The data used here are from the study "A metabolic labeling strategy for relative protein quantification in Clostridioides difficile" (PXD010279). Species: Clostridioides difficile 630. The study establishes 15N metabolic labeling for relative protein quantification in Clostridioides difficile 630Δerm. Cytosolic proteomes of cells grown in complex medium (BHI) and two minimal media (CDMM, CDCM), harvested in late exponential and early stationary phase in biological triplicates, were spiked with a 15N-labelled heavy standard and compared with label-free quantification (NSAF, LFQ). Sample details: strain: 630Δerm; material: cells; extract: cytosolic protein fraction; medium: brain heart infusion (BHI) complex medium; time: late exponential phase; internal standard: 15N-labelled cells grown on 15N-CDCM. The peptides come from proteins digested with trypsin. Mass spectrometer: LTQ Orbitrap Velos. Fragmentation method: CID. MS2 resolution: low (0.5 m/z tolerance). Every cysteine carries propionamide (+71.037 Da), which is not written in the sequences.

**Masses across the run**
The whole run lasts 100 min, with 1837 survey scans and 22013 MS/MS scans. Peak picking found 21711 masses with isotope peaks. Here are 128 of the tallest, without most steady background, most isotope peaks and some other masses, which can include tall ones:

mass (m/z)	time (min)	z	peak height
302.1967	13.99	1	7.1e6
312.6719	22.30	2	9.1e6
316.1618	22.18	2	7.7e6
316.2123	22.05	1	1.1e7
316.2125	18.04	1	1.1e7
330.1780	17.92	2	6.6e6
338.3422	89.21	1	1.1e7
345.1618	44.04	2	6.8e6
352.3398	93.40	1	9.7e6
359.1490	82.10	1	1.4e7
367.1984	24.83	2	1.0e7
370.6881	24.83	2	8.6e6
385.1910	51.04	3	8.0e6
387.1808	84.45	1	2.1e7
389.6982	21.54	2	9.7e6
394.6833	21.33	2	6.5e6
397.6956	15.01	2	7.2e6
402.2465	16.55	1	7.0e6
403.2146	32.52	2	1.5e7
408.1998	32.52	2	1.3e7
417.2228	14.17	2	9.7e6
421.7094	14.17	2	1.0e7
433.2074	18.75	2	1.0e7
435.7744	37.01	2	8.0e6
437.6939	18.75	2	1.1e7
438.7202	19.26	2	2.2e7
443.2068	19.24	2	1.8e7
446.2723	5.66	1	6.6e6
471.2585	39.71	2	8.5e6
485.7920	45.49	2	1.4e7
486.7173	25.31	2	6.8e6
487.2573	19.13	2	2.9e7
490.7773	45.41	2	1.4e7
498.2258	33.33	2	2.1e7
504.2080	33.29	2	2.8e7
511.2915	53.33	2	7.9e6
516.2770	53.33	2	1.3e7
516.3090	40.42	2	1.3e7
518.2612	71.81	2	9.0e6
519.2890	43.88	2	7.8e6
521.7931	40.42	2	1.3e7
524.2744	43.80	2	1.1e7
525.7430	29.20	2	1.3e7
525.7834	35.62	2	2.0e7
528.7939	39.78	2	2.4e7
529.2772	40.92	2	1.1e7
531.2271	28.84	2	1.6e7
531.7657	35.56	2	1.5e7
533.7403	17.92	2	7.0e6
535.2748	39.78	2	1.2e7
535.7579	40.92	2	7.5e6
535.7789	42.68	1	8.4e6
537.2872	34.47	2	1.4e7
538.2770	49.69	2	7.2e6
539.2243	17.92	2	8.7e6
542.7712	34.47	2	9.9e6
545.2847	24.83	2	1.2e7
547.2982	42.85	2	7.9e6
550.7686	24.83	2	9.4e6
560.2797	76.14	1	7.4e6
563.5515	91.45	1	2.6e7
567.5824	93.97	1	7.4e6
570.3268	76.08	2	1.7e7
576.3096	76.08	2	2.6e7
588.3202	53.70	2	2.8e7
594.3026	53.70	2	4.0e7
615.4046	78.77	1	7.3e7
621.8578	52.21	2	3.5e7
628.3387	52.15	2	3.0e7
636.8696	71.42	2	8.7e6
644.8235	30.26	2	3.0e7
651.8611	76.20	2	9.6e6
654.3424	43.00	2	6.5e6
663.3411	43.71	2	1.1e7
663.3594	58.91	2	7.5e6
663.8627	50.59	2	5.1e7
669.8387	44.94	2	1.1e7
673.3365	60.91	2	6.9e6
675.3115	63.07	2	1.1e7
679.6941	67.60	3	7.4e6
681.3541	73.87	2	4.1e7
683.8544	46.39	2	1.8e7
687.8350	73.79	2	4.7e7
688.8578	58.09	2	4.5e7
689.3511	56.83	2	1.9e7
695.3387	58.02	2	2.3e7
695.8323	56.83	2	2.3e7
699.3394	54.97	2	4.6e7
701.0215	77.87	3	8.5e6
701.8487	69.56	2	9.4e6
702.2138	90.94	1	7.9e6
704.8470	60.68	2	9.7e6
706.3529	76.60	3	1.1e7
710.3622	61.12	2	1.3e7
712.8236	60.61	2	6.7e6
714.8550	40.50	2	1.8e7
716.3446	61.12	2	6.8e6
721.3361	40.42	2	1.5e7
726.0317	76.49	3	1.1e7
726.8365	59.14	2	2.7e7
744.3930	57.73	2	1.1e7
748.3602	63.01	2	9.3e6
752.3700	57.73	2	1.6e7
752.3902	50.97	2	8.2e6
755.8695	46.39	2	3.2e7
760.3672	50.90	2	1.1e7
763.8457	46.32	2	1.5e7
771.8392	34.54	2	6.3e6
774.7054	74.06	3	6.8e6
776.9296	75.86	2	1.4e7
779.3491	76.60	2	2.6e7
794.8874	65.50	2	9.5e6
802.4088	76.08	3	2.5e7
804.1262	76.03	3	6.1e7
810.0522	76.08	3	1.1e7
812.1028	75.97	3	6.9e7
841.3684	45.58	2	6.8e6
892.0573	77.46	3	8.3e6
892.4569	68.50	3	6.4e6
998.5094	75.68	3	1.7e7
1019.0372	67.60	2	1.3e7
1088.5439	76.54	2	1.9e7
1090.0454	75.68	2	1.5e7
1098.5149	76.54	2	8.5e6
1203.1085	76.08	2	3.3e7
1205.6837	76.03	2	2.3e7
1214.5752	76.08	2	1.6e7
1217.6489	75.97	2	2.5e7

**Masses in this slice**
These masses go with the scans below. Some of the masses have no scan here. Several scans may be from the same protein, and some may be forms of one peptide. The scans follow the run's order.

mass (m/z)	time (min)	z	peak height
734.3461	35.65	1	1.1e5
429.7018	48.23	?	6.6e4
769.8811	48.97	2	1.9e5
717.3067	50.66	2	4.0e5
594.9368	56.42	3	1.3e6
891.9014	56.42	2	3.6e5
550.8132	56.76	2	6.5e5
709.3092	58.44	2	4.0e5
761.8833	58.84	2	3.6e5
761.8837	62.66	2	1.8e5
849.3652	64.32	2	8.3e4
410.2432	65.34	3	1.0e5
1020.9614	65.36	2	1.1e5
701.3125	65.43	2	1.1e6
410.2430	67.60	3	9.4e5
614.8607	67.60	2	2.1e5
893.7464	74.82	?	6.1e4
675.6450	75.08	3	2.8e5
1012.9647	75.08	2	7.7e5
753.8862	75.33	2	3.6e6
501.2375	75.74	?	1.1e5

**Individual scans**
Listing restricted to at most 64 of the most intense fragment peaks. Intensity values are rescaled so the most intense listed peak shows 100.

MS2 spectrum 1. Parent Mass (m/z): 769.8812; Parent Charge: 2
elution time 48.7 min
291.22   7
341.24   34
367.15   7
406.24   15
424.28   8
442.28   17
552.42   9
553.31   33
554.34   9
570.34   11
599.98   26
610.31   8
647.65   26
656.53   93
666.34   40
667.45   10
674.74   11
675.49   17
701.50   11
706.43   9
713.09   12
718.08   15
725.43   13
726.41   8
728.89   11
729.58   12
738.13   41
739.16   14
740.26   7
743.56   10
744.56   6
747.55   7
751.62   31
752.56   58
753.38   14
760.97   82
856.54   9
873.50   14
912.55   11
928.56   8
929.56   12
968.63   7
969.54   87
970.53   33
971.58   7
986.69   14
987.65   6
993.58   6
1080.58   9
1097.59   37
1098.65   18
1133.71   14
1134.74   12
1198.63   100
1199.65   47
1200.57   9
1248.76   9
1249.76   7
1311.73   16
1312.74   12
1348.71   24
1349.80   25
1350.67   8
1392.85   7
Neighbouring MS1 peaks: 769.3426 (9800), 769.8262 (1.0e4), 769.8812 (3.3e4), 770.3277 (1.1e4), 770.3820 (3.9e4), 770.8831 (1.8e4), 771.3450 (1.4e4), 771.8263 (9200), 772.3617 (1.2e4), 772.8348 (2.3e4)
Top candidate: NLLTQGM(+15.99)VLM(+15.99)DGSK
ID confidence: firm
Marked peaks: y3 at 291.22, y4 at 406.24, y5 at 553.31, y6 at 666.34, y8 at 912.55, y9 at 969.54, y10 at 1097.59, y11 at 1198.63, y11++ at 599.98, y12 at 1311.73, y12++ at 656.53, y13++ at 713.09, b3 at 341.24, b4 at 442.28, b5 at 570.34, b8 at 873.50, b9 at 986.69, b10 at 1133.71, b11 at 1248.76, b13 at 1392.85, y7-H2O at 747.55, y10-NH3 at 1080.58, b4-H2O at 424.28, b5-H2O at 552.42, b6-NH3 at 610.31, b8-NH3 at 856.54, b9-H2O at 968.63, prec-H2O++ at 760.97, y5 iso1 at 554.34, y6 iso1 at 667.45, y9 iso1 at 970.53, b9 iso1 at 987.65, y10 iso1 at 1098.65, b10 iso1 at 1134.74, y11 iso1 at 1199.65, b11 iso1 at 1249.76, y12 iso1 at 1312.74

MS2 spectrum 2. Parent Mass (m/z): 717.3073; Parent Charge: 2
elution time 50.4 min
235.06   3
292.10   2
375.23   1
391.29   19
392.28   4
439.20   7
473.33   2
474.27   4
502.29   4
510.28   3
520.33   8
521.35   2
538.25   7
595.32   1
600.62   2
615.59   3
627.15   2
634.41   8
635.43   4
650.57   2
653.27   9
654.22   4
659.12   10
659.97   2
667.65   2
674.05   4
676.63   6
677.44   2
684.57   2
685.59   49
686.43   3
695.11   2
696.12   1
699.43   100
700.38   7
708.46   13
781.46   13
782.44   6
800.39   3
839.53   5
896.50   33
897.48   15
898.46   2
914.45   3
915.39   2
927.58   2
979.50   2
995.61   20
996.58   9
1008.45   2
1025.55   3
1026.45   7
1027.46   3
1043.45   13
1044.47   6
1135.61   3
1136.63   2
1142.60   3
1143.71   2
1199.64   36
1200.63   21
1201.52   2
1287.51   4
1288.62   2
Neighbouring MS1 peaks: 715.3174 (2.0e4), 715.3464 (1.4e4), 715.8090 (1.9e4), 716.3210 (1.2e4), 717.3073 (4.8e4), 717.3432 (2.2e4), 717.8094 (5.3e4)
Top candidate: SM(+15.99)GM(+15.99)VDFNEPFK
ID confidence: firm
Marked peaks: y3 at 391.29, y5 at 634.41, y6 at 781.46, y7 at 896.50, y8 at 995.61, y9 at 1142.60, y10 at 1199.64, y11++ at 674.05, b2 at 235.06, b4 at 439.20, b5 at 538.25, b6 at 653.27, b7 at 800.39, b8 at 914.45, b9 at 1043.45, b11 at 1287.51, y4-H2O at 502.29, b9-H2O at 1025.55, b9-NH3 at 1026.45, a5 at 510.28, prec-H2O++ at 708.46, y3 iso1 at 392.28, b6 iso1 at 654.22, y7 iso1 at 897.48, b8 iso1 at 915.39, y8 iso1 at 996.58, b9-NH3 iso1 at 1027.46, b9 iso1 at 1044.47, y9 iso1 at 1143.71, y10 iso1 at 1200.63, b11 iso1 at 1288.62

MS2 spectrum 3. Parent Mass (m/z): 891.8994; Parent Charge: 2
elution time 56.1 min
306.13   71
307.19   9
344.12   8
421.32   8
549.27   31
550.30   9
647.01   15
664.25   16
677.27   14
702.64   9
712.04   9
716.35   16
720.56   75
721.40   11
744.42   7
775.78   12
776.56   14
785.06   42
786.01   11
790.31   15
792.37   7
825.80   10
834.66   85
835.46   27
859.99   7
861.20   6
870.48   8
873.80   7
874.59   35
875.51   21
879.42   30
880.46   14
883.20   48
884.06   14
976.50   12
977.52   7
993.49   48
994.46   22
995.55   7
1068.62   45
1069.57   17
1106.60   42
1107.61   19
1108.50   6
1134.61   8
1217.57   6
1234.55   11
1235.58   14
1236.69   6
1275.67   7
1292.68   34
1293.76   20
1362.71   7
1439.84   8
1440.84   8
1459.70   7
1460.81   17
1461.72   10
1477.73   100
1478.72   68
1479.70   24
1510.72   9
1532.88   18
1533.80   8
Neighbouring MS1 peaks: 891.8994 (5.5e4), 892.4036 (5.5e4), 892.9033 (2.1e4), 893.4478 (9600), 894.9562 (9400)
Top candidate: DVEFGELNSQDKDMR
ID confidence: firm
Marked peaks: y2 at 306.13, y3 at 421.32, y4 at 549.27, y5 at 664.25, y6 at 792.37, y7 at 879.42, y8 at 993.49, y9 at 1106.60, y10 at 1235.58, y11 at 1292.68, y11++ at 647.01, y12 at 1439.84, y12++ at 720.56, y13++ at 785.06, y14++ at 834.66, b3 at 344.12, b6 at 677.27, b7 at 790.31, b11 at 1234.55, b12 at 1362.71, b13 at 1477.73, y8-NH3 at 976.50, y11-NH3 at 1275.67, b13-H2O at 1459.70, prec-H2O++ at 883.20, y4 iso1 at 550.30, y7 iso1 at 880.46, y8-NH3 iso1 at 977.52, y8 iso1 at 994.46, y9 iso1 at 1107.61, y10 iso1 at 1236.69, y11 iso1 at 1293.76, y12 iso1 at 1440.84, b13 iso1 at 1478.72

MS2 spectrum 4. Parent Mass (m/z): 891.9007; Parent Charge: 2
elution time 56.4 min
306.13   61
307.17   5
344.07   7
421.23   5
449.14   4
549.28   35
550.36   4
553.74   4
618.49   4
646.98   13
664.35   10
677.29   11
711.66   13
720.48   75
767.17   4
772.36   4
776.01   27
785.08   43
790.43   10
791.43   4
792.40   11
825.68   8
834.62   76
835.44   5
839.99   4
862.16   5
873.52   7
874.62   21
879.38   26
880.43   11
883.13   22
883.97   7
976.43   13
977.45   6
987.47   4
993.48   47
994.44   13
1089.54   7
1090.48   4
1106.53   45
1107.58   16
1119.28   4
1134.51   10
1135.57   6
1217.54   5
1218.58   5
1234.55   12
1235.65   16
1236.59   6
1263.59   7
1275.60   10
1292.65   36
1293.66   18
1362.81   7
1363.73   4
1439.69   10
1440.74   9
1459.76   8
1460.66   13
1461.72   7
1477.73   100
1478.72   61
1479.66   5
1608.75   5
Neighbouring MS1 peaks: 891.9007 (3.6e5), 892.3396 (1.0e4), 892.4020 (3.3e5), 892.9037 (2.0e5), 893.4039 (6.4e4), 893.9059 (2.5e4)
The same precursor as scan 3 and at about the same time. The peaks in common include that scan's y9, y10, y11, y11++, y12, y12++, y13++ and y14++.
Top candidate: DVEFGELNSQDKDMR
ID confidence: firm
Marked peaks: y2 at 306.13, y3 at 421.23, y4 at 549.28, y5 at 664.35, y6 at 792.40, y7 at 879.38, y8 at 993.48, y9 at 1106.53, y9++ at 553.74, y10 at 1235.65, y10++ at 618.49, y11 at 1292.65, y11++ at 646.98, y12 at 1439.69, y12++ at 720.48, y13++ at 785.08, y14++ at 834.62, b3 at 344.07, b6 at 677.29, b7 at 790.43, b11 at 1234.55, b12 at 1362.81, b13 at 1477.73, b14 at 1608.75, y8-NH3 at 976.43, y9-NH3 at 1089.54, y11-NH3 at 1275.60, y13-H2O++ at 776.01, b7-H2O at 772.36, b13-H2O at 1459.76, b13-NH3 at 1460.66, prec-H2O++ at 883.13, y4 iso1 at 550.36, b7 iso1 at 791.43, y7 iso1 at 880.43, y8-NH3 iso1 at 977.45, y8 iso1 at 994.44, y9-NH3 iso1 at 1090.48, y9 iso1 at 1107.58, y10 iso1 at 1236.59, y11 iso1 at 1293.66, b12 iso1 at 1363.73, y12 iso1 at 1440.74, b13-NH3 iso1 at 1461.72, b13 iso1 at 1478.72

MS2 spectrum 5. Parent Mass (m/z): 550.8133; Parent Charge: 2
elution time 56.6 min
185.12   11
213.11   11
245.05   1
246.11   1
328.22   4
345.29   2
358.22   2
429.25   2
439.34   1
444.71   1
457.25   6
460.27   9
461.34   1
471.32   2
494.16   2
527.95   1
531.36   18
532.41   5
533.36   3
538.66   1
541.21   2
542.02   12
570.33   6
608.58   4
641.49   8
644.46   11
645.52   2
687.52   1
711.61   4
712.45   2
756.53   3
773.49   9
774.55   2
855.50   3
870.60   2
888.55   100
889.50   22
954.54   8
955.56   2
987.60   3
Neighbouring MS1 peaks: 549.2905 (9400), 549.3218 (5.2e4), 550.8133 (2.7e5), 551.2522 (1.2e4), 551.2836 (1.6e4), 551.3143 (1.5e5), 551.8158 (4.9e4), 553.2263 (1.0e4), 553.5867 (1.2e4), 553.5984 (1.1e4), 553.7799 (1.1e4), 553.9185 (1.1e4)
Top candidate: LVDELADVVK
ID confidence: firm
Marked peaks: y3 at 345.29, y4 at 460.27, y5 at 531.36, y6 at 644.46, y7 at 773.49, y8 at 888.55, y9 at 987.60, b2 at 213.11, b4 at 457.25, b5 at 570.33, b6 at 641.49, b8 at 855.50, b9 at 954.54, a2 at 185.12, prec-H2O++ at 542.02, y4 iso1 at 461.34, y5 iso1 at 532.41, y6 iso1 at 645.52, y7 iso1 at 774.55, y8 iso1 at 889.50, b9 iso1 at 955.56

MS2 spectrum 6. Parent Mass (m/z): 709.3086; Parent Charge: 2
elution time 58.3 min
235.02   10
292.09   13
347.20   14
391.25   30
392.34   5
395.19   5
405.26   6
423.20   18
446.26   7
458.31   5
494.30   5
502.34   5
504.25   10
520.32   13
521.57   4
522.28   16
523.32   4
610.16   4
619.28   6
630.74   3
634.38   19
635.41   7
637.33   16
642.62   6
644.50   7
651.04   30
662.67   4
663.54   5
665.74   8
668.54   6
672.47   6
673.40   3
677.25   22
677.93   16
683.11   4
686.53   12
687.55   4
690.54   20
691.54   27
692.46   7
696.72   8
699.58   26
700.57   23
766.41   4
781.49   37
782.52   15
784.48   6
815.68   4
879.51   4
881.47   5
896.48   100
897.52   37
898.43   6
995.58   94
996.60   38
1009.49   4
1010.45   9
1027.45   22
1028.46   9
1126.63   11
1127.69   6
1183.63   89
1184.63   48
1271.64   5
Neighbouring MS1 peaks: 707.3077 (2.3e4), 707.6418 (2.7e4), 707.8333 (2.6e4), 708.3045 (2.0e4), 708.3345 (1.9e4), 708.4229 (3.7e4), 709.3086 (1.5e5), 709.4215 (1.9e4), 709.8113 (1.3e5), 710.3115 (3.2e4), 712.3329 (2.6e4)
Against scan 2, the neutral mass is about 16.00 Da lighter. The peaks in common include scan 2's b2, y3, y5, y6, y7 and y8. Moved by the same mass: that scan's b4 to 423.20, b5 to 522.28, b6 to 637.33, b7 to 784.48, b8 to 898.43.
Top candidate: SM(+15.99)GMVDFNEPFK
ID confidence: firm
Marked peaks: y3 at 391.25, y4 at 520.32, y5 at 634.38, y6 at 781.49, y7 at 896.48, y8 at 995.58, y9 at 1126.63, y10 at 1183.63, b2 at 235.02, b3 at 292.09, b4 at 423.20, b5 at 522.28, b6 at 637.33, b7 at 784.48, b8 at 898.43, b9 at 1027.45, b11 at 1271.64, y4-H2O at 502.34, y7-NH3 at 879.51, b4-H2O at 405.26, b5-H2O at 504.25, b6-H2O at 619.28, b7-H2O at 766.41, b8-NH3 at 881.47, b9-H2O at 1009.49, b9-NH3 at 1010.45, a4 at 395.19, a5 at 494.30, y3 iso1 at 392.34, b5 iso1 at 523.32, y5 iso1 at 635.41, y6 iso1 at 782.52, y7 iso1 at 897.52, y8 iso1 at 996.60, b9 iso1 at 1028.46, y9 iso1 at 1127.69, y10 iso1 at 1184.63

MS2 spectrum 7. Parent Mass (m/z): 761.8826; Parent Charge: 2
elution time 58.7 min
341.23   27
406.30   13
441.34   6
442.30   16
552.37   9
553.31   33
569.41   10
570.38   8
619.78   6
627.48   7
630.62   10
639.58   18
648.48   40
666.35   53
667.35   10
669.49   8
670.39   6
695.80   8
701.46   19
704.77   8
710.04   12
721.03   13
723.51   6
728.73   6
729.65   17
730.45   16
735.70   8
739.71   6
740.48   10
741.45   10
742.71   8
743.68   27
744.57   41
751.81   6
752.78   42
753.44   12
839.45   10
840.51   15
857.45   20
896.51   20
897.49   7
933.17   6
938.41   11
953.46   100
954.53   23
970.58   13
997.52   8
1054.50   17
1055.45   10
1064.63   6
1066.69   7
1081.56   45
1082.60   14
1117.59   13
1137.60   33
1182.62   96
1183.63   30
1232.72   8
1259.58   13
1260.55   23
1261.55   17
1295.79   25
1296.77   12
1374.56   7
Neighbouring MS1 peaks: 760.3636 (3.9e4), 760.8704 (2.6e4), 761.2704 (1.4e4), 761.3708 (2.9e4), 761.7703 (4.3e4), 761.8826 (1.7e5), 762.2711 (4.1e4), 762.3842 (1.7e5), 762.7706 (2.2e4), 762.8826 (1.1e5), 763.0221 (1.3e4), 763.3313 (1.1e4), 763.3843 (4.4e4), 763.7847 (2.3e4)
Relative to scan 1, the neutral mass is about 16.00 Da lighter. Shared peaks include that scan's b3, b4, b5, y4, y5 and y6. Shifted by that mass: that scan's b8 to 857.45, b9 to 970.58, b10 to 1117.59, b11 to 1232.72, y8 to 896.51.
Top candidate: NLLTQGMVLM(+15.99)DGSK
ID confidence: firm
Marked peaks: y4 at 406.30, y5 at 553.31, y6 at 666.35, y8 at 896.51, y9 at 953.46, y10 at 1081.56, y11 at 1182.62, y12 at 1295.79, y12++ at 648.48, y13++ at 704.77, b3 at 341.23, b4 at 442.30, b5 at 570.38, b6 at 627.48, b8 at 857.45, b9 at 970.58, b10 at 1117.59, b11 at 1232.72, y10-NH3 at 1064.63, b5-H2O at 552.37, b7-H2O at 740.48, b7-NH3 at 741.45, b8-H2O at 839.45, b8-NH3 at 840.51, prec-H2O++ at 752.78, y6 iso1 at 667.35, y8 iso1 at 897.49, y9 iso1 at 954.53, y10 iso1 at 1082.60, y11 iso1 at 1183.63, y12 iso1 at 1296.77

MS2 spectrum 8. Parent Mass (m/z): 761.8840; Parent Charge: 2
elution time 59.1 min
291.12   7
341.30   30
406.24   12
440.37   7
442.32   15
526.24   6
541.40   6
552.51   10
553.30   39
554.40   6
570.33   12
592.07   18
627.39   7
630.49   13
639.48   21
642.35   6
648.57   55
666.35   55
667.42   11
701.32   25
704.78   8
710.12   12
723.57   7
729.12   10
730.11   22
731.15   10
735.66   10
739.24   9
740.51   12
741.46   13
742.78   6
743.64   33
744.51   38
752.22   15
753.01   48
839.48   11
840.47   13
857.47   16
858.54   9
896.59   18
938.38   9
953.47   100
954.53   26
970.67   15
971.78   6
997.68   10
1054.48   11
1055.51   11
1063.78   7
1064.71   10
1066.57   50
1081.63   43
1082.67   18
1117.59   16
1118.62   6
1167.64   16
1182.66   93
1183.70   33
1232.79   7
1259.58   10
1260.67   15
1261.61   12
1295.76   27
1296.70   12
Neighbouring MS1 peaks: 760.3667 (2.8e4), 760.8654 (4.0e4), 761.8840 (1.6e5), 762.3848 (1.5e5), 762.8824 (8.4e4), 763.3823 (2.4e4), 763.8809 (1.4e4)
The same precursor as scan 7 and at about the same time. Shared peaks include scan 7's y5, y6, y8, y9, y10, y11, y12 and y12++.
Top candidate: NLLTQGMVLM(+15.99)DGSK
ID confidence: firm
Marked peaks: y3 at 291.12, y4 at 406.24, y5 at 553.30, y6 at 666.35, y8 at 896.59, y9 at 953.47, y10 at 1081.63, y10++ at 541.40, y11 at 1182.66, y11++ at 592.07, y12 at 1295.76, y12++ at 648.57, b3 at 341.30, b4 at 442.32, b5 at 570.33, b6 at 627.39, b8 at 857.47, b9 at 970.67, b10 at 1117.59, b11 at 1232.79, b7-H2O at 740.51, b7-NH3 at 741.46, b8-H2O at 839.48, b8-NH3 at 840.47, prec-H2O++ at 753.01, y5 iso1 at 554.40, y6 iso1 at 667.42, b8 iso1 at 858.54, y9 iso1 at 954.53, b9 iso1 at 971.78, y10 iso1 at 1082.67, b10 iso1 at 1118.62, y11 iso1 at 1183.70, y12 iso1 at 1296.70

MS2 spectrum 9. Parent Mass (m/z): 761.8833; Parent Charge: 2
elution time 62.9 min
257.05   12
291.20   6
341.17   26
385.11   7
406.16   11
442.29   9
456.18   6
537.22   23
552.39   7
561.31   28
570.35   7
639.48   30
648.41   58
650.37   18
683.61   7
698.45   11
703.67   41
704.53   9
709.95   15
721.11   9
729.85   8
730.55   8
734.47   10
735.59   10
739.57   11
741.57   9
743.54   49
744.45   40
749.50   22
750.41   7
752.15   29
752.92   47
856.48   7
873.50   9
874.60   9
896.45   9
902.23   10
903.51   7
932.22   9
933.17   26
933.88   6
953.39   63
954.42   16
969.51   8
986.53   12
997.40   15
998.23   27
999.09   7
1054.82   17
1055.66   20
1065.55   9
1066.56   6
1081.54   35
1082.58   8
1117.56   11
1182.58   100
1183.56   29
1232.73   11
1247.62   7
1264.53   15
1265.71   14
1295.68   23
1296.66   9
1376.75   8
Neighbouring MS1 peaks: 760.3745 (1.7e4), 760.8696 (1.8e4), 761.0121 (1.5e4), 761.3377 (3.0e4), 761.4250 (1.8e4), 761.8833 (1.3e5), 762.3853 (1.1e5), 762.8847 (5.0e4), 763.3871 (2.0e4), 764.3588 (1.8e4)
Same precursor as scan 7, but 4 min later. A modification may sit on another residue here, which would move the fragments between the two sites. Shared peaks include scan 7's b11, y4, y8, y9, y10, y11, y12 and y12++.
Top candidate: NLLTQGM(+15.99)VLMDGSK
ID confidence: firm
Marked peaks: y3 at 291.20, y4 at 406.16, y5 at 537.22, y6 at 650.37, y7 at 749.50, y8 at 896.45, y9 at 953.39, y10 at 1081.54, y11 at 1182.58, y12 at 1295.68, y12++ at 648.41, b3 at 341.17, b4 at 442.29, b5 at 570.35, b8 at 873.50, b9 at 986.53, b10 at 1117.56, b11 at 1232.73, b13 at 1376.75, y12-H2O++ at 639.48, b5-H2O at 552.39, b8-NH3 at 856.48, b9-NH3 at 969.51, prec-H2O++ at 752.92, y7 iso1 at 750.41, y9 iso1 at 954.42, y10 iso1 at 1082.58, y11 iso1 at 1183.56, y12 iso1 at 1296.66

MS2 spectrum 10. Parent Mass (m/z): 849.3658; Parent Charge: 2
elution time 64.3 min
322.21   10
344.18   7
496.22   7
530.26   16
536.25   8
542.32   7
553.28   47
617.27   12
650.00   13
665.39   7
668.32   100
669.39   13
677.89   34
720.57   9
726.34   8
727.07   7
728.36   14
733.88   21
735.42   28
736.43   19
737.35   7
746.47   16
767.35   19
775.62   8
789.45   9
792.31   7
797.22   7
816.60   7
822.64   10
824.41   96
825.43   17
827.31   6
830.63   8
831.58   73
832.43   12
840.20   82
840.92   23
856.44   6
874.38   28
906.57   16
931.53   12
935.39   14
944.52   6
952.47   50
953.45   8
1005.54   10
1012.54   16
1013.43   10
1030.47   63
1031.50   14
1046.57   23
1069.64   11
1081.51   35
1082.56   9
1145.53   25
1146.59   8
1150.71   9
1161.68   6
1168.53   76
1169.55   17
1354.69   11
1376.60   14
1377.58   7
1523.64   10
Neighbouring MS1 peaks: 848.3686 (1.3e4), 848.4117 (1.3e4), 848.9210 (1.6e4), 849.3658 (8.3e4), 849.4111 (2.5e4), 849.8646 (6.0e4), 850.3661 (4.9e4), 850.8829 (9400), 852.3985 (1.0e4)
Top candidate: DLDWSEQGVDGCFR
ID confidence: firm
Marked peaks: y2 at 322.21, y3 at 496.22, y4 at 553.28, y5 at 668.32, y6 at 767.35, y7 at 824.41, y8 at 952.47, y9 at 1081.51, y10 at 1168.53, y11 at 1354.69, y11++ at 677.89, y12++ at 735.42, b3 at 344.18, b4 at 530.26, b5 at 617.27, b6 at 746.47, b7 at 874.38, b8 at 931.53, b9 at 1030.47, b10 at 1145.53, b12 at 1376.60, b13 at 1523.64, y4-NH3 at 536.25, y8-NH3 at 935.39, y12-H2O++ at 726.34, b6-H2O at 728.36, b7-H2O at 856.44, b9-H2O at 1012.54, prec-H2O++ at 840.20, y5 iso1 at 669.39, y7 iso1 at 825.43, y8 iso1 at 953.45, b9 iso1 at 1031.50, y9 iso1 at 1082.56, b10 iso1 at 1146.59, y10 iso1 at 1169.55, b12 iso1 at 1377.58

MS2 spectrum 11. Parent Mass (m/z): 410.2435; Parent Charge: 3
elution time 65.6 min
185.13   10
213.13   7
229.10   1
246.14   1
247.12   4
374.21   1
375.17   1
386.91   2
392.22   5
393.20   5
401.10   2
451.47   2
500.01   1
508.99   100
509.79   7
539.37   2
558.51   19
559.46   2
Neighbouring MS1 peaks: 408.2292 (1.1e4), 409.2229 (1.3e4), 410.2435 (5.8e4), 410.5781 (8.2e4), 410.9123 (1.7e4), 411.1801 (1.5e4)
Top candidate: LVDELADVVKK
ID confidence: firm
Marked peaks: y7++ at 386.91, y9++ at 508.99, y10++ at 558.51, b2 at 213.13, a2 at 185.13

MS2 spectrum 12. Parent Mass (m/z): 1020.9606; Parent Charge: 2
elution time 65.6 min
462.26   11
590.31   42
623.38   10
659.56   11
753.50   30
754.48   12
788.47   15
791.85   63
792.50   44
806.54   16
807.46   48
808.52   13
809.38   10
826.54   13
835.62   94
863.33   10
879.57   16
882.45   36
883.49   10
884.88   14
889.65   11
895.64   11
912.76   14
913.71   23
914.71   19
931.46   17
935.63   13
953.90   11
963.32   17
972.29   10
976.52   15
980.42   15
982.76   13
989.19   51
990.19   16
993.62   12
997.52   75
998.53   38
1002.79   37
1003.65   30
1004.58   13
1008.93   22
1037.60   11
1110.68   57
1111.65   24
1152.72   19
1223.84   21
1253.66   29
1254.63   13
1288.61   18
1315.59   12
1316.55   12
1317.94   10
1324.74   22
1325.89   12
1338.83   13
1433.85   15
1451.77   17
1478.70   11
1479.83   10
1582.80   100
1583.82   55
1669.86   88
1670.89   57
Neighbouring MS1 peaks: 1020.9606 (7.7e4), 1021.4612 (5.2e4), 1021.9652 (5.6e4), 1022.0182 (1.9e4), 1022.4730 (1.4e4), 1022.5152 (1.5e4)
Top candidate: GNTVSPM(+15.99)DIIDEYGADTAR
ID confidence: firm
Marked peaks: y4 at 462.26, y6 at 590.31, y7 at 753.50, y8 at 882.45, y9 at 997.52, y10 at 1110.68, y12 at 1338.83, y14 at 1582.80, y14++ at 791.85, y15 at 1669.86, y15++ at 835.62, y17++ at 935.63, b9 at 931.46, b12 at 1288.61, b13 at 1451.77, y7 iso1 at 754.48, y8 iso1 at 883.49, y9 iso1 at 998.53, y10 iso1 at 1111.65, y14 iso1 at 1583.82, y15 iso1 at 1670.89

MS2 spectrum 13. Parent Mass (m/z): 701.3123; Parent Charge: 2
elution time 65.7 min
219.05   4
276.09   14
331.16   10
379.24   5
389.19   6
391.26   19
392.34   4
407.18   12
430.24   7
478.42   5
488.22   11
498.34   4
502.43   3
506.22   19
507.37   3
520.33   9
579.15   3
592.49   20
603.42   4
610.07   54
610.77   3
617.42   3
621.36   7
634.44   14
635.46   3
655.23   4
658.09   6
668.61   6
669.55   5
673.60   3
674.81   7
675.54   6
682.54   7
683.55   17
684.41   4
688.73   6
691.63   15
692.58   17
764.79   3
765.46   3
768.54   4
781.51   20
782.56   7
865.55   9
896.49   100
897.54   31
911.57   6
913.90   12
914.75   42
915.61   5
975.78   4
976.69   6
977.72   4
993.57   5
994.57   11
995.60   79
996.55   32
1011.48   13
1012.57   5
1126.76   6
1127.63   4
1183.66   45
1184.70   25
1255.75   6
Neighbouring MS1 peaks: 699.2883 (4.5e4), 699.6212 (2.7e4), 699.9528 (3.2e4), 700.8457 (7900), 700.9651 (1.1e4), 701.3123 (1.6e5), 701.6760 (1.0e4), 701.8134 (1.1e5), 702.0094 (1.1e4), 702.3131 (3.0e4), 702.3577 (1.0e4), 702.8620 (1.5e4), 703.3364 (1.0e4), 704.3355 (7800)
Compared with scan 6, the neutral mass is about 15.99 Da lighter. The peaks in common include that scan's y3, y4, y5, y6, y7, y8 and y10. Moved by the same mass: scan 6's b2 to 219.05, b3 to 276.09, b4 to 407.18, b5 to 506.22, b6 to 621.36.
Top candidate: SMGMVDFNEPFK
ID confidence: firm
Marked peaks: y3 at 391.26, y4 at 520.33, y5 at 634.44, y6 at 781.51, y7 at 896.49, y8 at 995.60, y8++ at 498.34, y10 at 1183.66, y10++ at 592.49, b2 at 219.05, b3 at 276.09, b4 at 407.18, b5 at 506.22, b6 at 621.36, b9 at 1011.48, y4-H2O at 502.43, y5-NH3 at 617.42, b4-H2O at 389.19, b5-H2O at 488.22, b6-H2O at 603.42, b9-H2O at 993.57, b9-NH3 at 994.57, a4 at 379.24, a5 at 478.42, prec-H2O++ at 692.58, y3 iso1 at 392.34, b5 iso1 at 507.37, y5 iso1 at 635.46, y6 iso1 at 782.56, y7 iso1 at 897.54, y8 iso1 at 996.55, b9 iso1 at 1012.57, y10 iso1 at 1184.70

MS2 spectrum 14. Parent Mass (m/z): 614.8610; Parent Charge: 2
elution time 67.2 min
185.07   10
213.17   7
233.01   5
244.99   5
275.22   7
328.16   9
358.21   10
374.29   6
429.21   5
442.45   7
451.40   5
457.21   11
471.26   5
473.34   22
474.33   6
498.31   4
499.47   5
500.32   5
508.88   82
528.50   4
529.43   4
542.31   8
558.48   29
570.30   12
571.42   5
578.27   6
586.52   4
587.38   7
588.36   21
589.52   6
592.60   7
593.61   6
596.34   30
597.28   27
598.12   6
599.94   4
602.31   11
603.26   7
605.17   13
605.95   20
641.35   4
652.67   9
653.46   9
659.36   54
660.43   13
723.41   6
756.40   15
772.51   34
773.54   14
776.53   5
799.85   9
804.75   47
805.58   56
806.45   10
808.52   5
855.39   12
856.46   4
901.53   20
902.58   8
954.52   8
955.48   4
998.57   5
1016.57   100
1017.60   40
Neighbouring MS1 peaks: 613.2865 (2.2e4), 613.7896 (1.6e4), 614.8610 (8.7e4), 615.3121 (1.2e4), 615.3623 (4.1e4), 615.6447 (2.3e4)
Same neutral mass as scan 11, in a different charge state, but 2 min later. Shared peaks include that scan's b2, y9++ and y10++.
Top candidate: LVDELADVVKK
ID confidence: firm
Marked peaks: y2 at 275.22, y3 at 374.29, y4 at 473.34, y5 at 588.36, y6 at 659.36, y7 at 772.51, y8 at 901.53, y8++ at 451.40, y9 at 1016.57, y9++ at 508.88, y10++ at 558.48, b2 at 213.17, b3 at 328.16, b4 at 457.21, b5 at 570.30, b7 at 756.40, b8 at 855.39, b9 at 954.52, y9-H2O at 998.57, a2 at 185.07, a4 at 429.21, prec-H2O++ at 605.95, y4 iso1 at 474.33, y5 iso1 at 589.52, y6 iso1 at 660.43, y7 iso1 at 773.54, b8 iso1 at 856.46, y8 iso1 at 902.58, b9 iso1 at 955.48, y9 iso1 at 1017.60

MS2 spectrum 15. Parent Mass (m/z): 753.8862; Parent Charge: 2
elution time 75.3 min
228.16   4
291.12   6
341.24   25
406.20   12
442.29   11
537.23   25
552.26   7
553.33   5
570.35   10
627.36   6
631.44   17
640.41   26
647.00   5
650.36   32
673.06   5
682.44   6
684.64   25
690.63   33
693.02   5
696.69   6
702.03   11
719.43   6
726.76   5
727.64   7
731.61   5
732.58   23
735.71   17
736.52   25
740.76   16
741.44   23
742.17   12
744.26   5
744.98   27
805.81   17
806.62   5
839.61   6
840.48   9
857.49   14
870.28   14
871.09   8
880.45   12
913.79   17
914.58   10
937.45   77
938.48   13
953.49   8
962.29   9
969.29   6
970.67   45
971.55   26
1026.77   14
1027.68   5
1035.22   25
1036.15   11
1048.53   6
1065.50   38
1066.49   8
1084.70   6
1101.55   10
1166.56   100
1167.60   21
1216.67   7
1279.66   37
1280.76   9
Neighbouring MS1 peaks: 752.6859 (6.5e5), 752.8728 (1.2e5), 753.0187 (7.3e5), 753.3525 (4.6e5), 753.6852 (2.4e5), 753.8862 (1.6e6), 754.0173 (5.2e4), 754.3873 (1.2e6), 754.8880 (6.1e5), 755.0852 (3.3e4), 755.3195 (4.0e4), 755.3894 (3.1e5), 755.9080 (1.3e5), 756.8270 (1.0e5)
Compared with scan 7, the neutral mass is about 15.99 Da lighter. The peaks in common include that scan's b3, b4, b5, b6, b8, b9 and y4. Moved by the same mass: scan 7's b10 to 1101.55, b11 to 1216.67, y5 to 537.23, y6 to 650.36, y8 to 880.45.
Top candidate: NLLTQGMVLMDGSK
ID confidence: firm
Marked peaks: y3 at 291.12, y4 at 406.20, y5 at 537.23, y6 at 650.36, y8 at 880.45, y9 at 937.45, y10 at 1065.50, y11 at 1166.56, y12 at 1279.66, y12++ at 640.41, b2 at 228.16, b3 at 341.24, b4 at 442.29, b5 at 570.35, b6 at 627.36, b8 at 857.49, b9 at 970.67, b10 at 1101.55, b11 at 1216.67, y10-NH3 at 1048.53, y12-H2O++ at 631.44, b5-H2O at 552.26, b7-NH3 at 741.44, b8-NH3 at 840.48, b9-NH3 at 953.49, b10-NH3 at 1084.70, prec-H2O++ at 744.98, y9 iso1 at 938.48, b9 iso1 at 971.55, y10 iso1 at 1066.49, y11 iso1 at 1167.60, y12 iso1 at 1280.76

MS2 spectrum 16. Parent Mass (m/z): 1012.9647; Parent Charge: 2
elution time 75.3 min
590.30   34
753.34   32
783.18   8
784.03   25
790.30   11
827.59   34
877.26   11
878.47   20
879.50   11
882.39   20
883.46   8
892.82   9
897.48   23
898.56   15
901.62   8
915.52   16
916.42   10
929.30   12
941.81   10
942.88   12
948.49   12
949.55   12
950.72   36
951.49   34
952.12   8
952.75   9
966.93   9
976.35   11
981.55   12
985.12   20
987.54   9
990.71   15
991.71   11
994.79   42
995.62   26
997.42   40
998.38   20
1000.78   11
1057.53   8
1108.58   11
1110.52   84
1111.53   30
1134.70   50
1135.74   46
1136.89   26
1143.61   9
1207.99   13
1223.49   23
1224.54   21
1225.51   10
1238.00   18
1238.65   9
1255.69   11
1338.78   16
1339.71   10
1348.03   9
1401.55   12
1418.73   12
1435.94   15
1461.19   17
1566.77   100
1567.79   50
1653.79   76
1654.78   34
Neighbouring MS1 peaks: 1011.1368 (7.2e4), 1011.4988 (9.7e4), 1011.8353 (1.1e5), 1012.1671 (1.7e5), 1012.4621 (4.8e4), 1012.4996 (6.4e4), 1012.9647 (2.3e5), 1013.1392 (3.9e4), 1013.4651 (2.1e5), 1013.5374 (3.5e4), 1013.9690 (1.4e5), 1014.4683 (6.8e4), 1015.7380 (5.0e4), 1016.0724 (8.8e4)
Compared with scan 12, the neutral mass is about 15.99 Da lighter. Shared peaks include scan 12's y6, y7, y8, y9 and y10. Shifted by that mass, divided by the ion's charge: scan 12's b9 to 915.52, y14 to 1566.77, y14++ to 784.03, y15 to 1653.79, y15++ to 827.59.
Top candidate: GNTVSPMDIIDEYGADTAR
ID confidence: firm
Marked peaks: y6 at 590.30, y7 at 753.34, y8 at 882.39, y9 at 997.42, y10 at 1110.52, y11 at 1223.49, y14 at 1566.77, y14++ at 784.03, y15 at 1653.79, y15++ at 827.59, b9 at 915.52, b11 at 1143.61, b9-H2O at 897.48, y8 iso1 at 883.46, b9-H2O iso1 at 898.56, b9 iso1 at 916.42, y9 iso1 at 998.38, y10 iso1 at 1111.53, y11 iso1 at 1224.54, y14 iso1 at 1567.79, y15 iso1 at 1654.78

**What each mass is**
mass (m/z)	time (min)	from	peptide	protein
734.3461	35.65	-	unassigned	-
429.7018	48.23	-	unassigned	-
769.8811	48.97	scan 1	NLLTQGM(+15.99)VLM(+15.99)DGSK	leuS
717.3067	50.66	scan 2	SM(+15.99)GM(+15.99)VDFNEPFK	leuS
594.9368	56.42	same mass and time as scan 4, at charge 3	DVEFGELNSQDKDMR	leuS
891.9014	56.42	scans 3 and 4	DVEFGELNSQDKDMR	leuS
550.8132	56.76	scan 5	LVDELADVVK	leuS
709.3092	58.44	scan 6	SM(+15.99)GMVDFNEPFK	leuS
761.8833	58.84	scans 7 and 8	NLLTQGMVLM(+15.99)DGSK	leuS
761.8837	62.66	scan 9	NLLTQGM(+15.99)VLMDGSK	leuS
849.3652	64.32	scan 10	DLDWSEQGVDGCFR	leuS
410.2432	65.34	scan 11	LVDELADVVKK	leuS
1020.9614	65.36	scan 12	GNTVSPM(+15.99)DIIDEYGADTAR	leuS
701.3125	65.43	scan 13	SMGMVDFNEPFK	leuS
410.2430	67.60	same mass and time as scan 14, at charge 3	LVDELADVVKK	leuS
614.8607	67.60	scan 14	LVDELADVVKK	leuS
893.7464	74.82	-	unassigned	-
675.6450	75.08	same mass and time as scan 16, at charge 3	GNTVSPMDIIDEYGADTAR	leuS
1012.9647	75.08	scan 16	GNTVSPMDIIDEYGADTAR	leuS
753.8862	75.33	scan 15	NLLTQGMVLMDGSK	leuS
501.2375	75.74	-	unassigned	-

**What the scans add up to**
- Scans 1, 2, 3, 4, 5, 6, 7, 8, 9, 10, 11, 12, 13, 14, 15 and 16: 7 peptides of Leucine--tRNA ligase (leuS, Q182K8). These scans cover residues 541-566, 572-590, 602-615 and 623-648 of its 806 residues.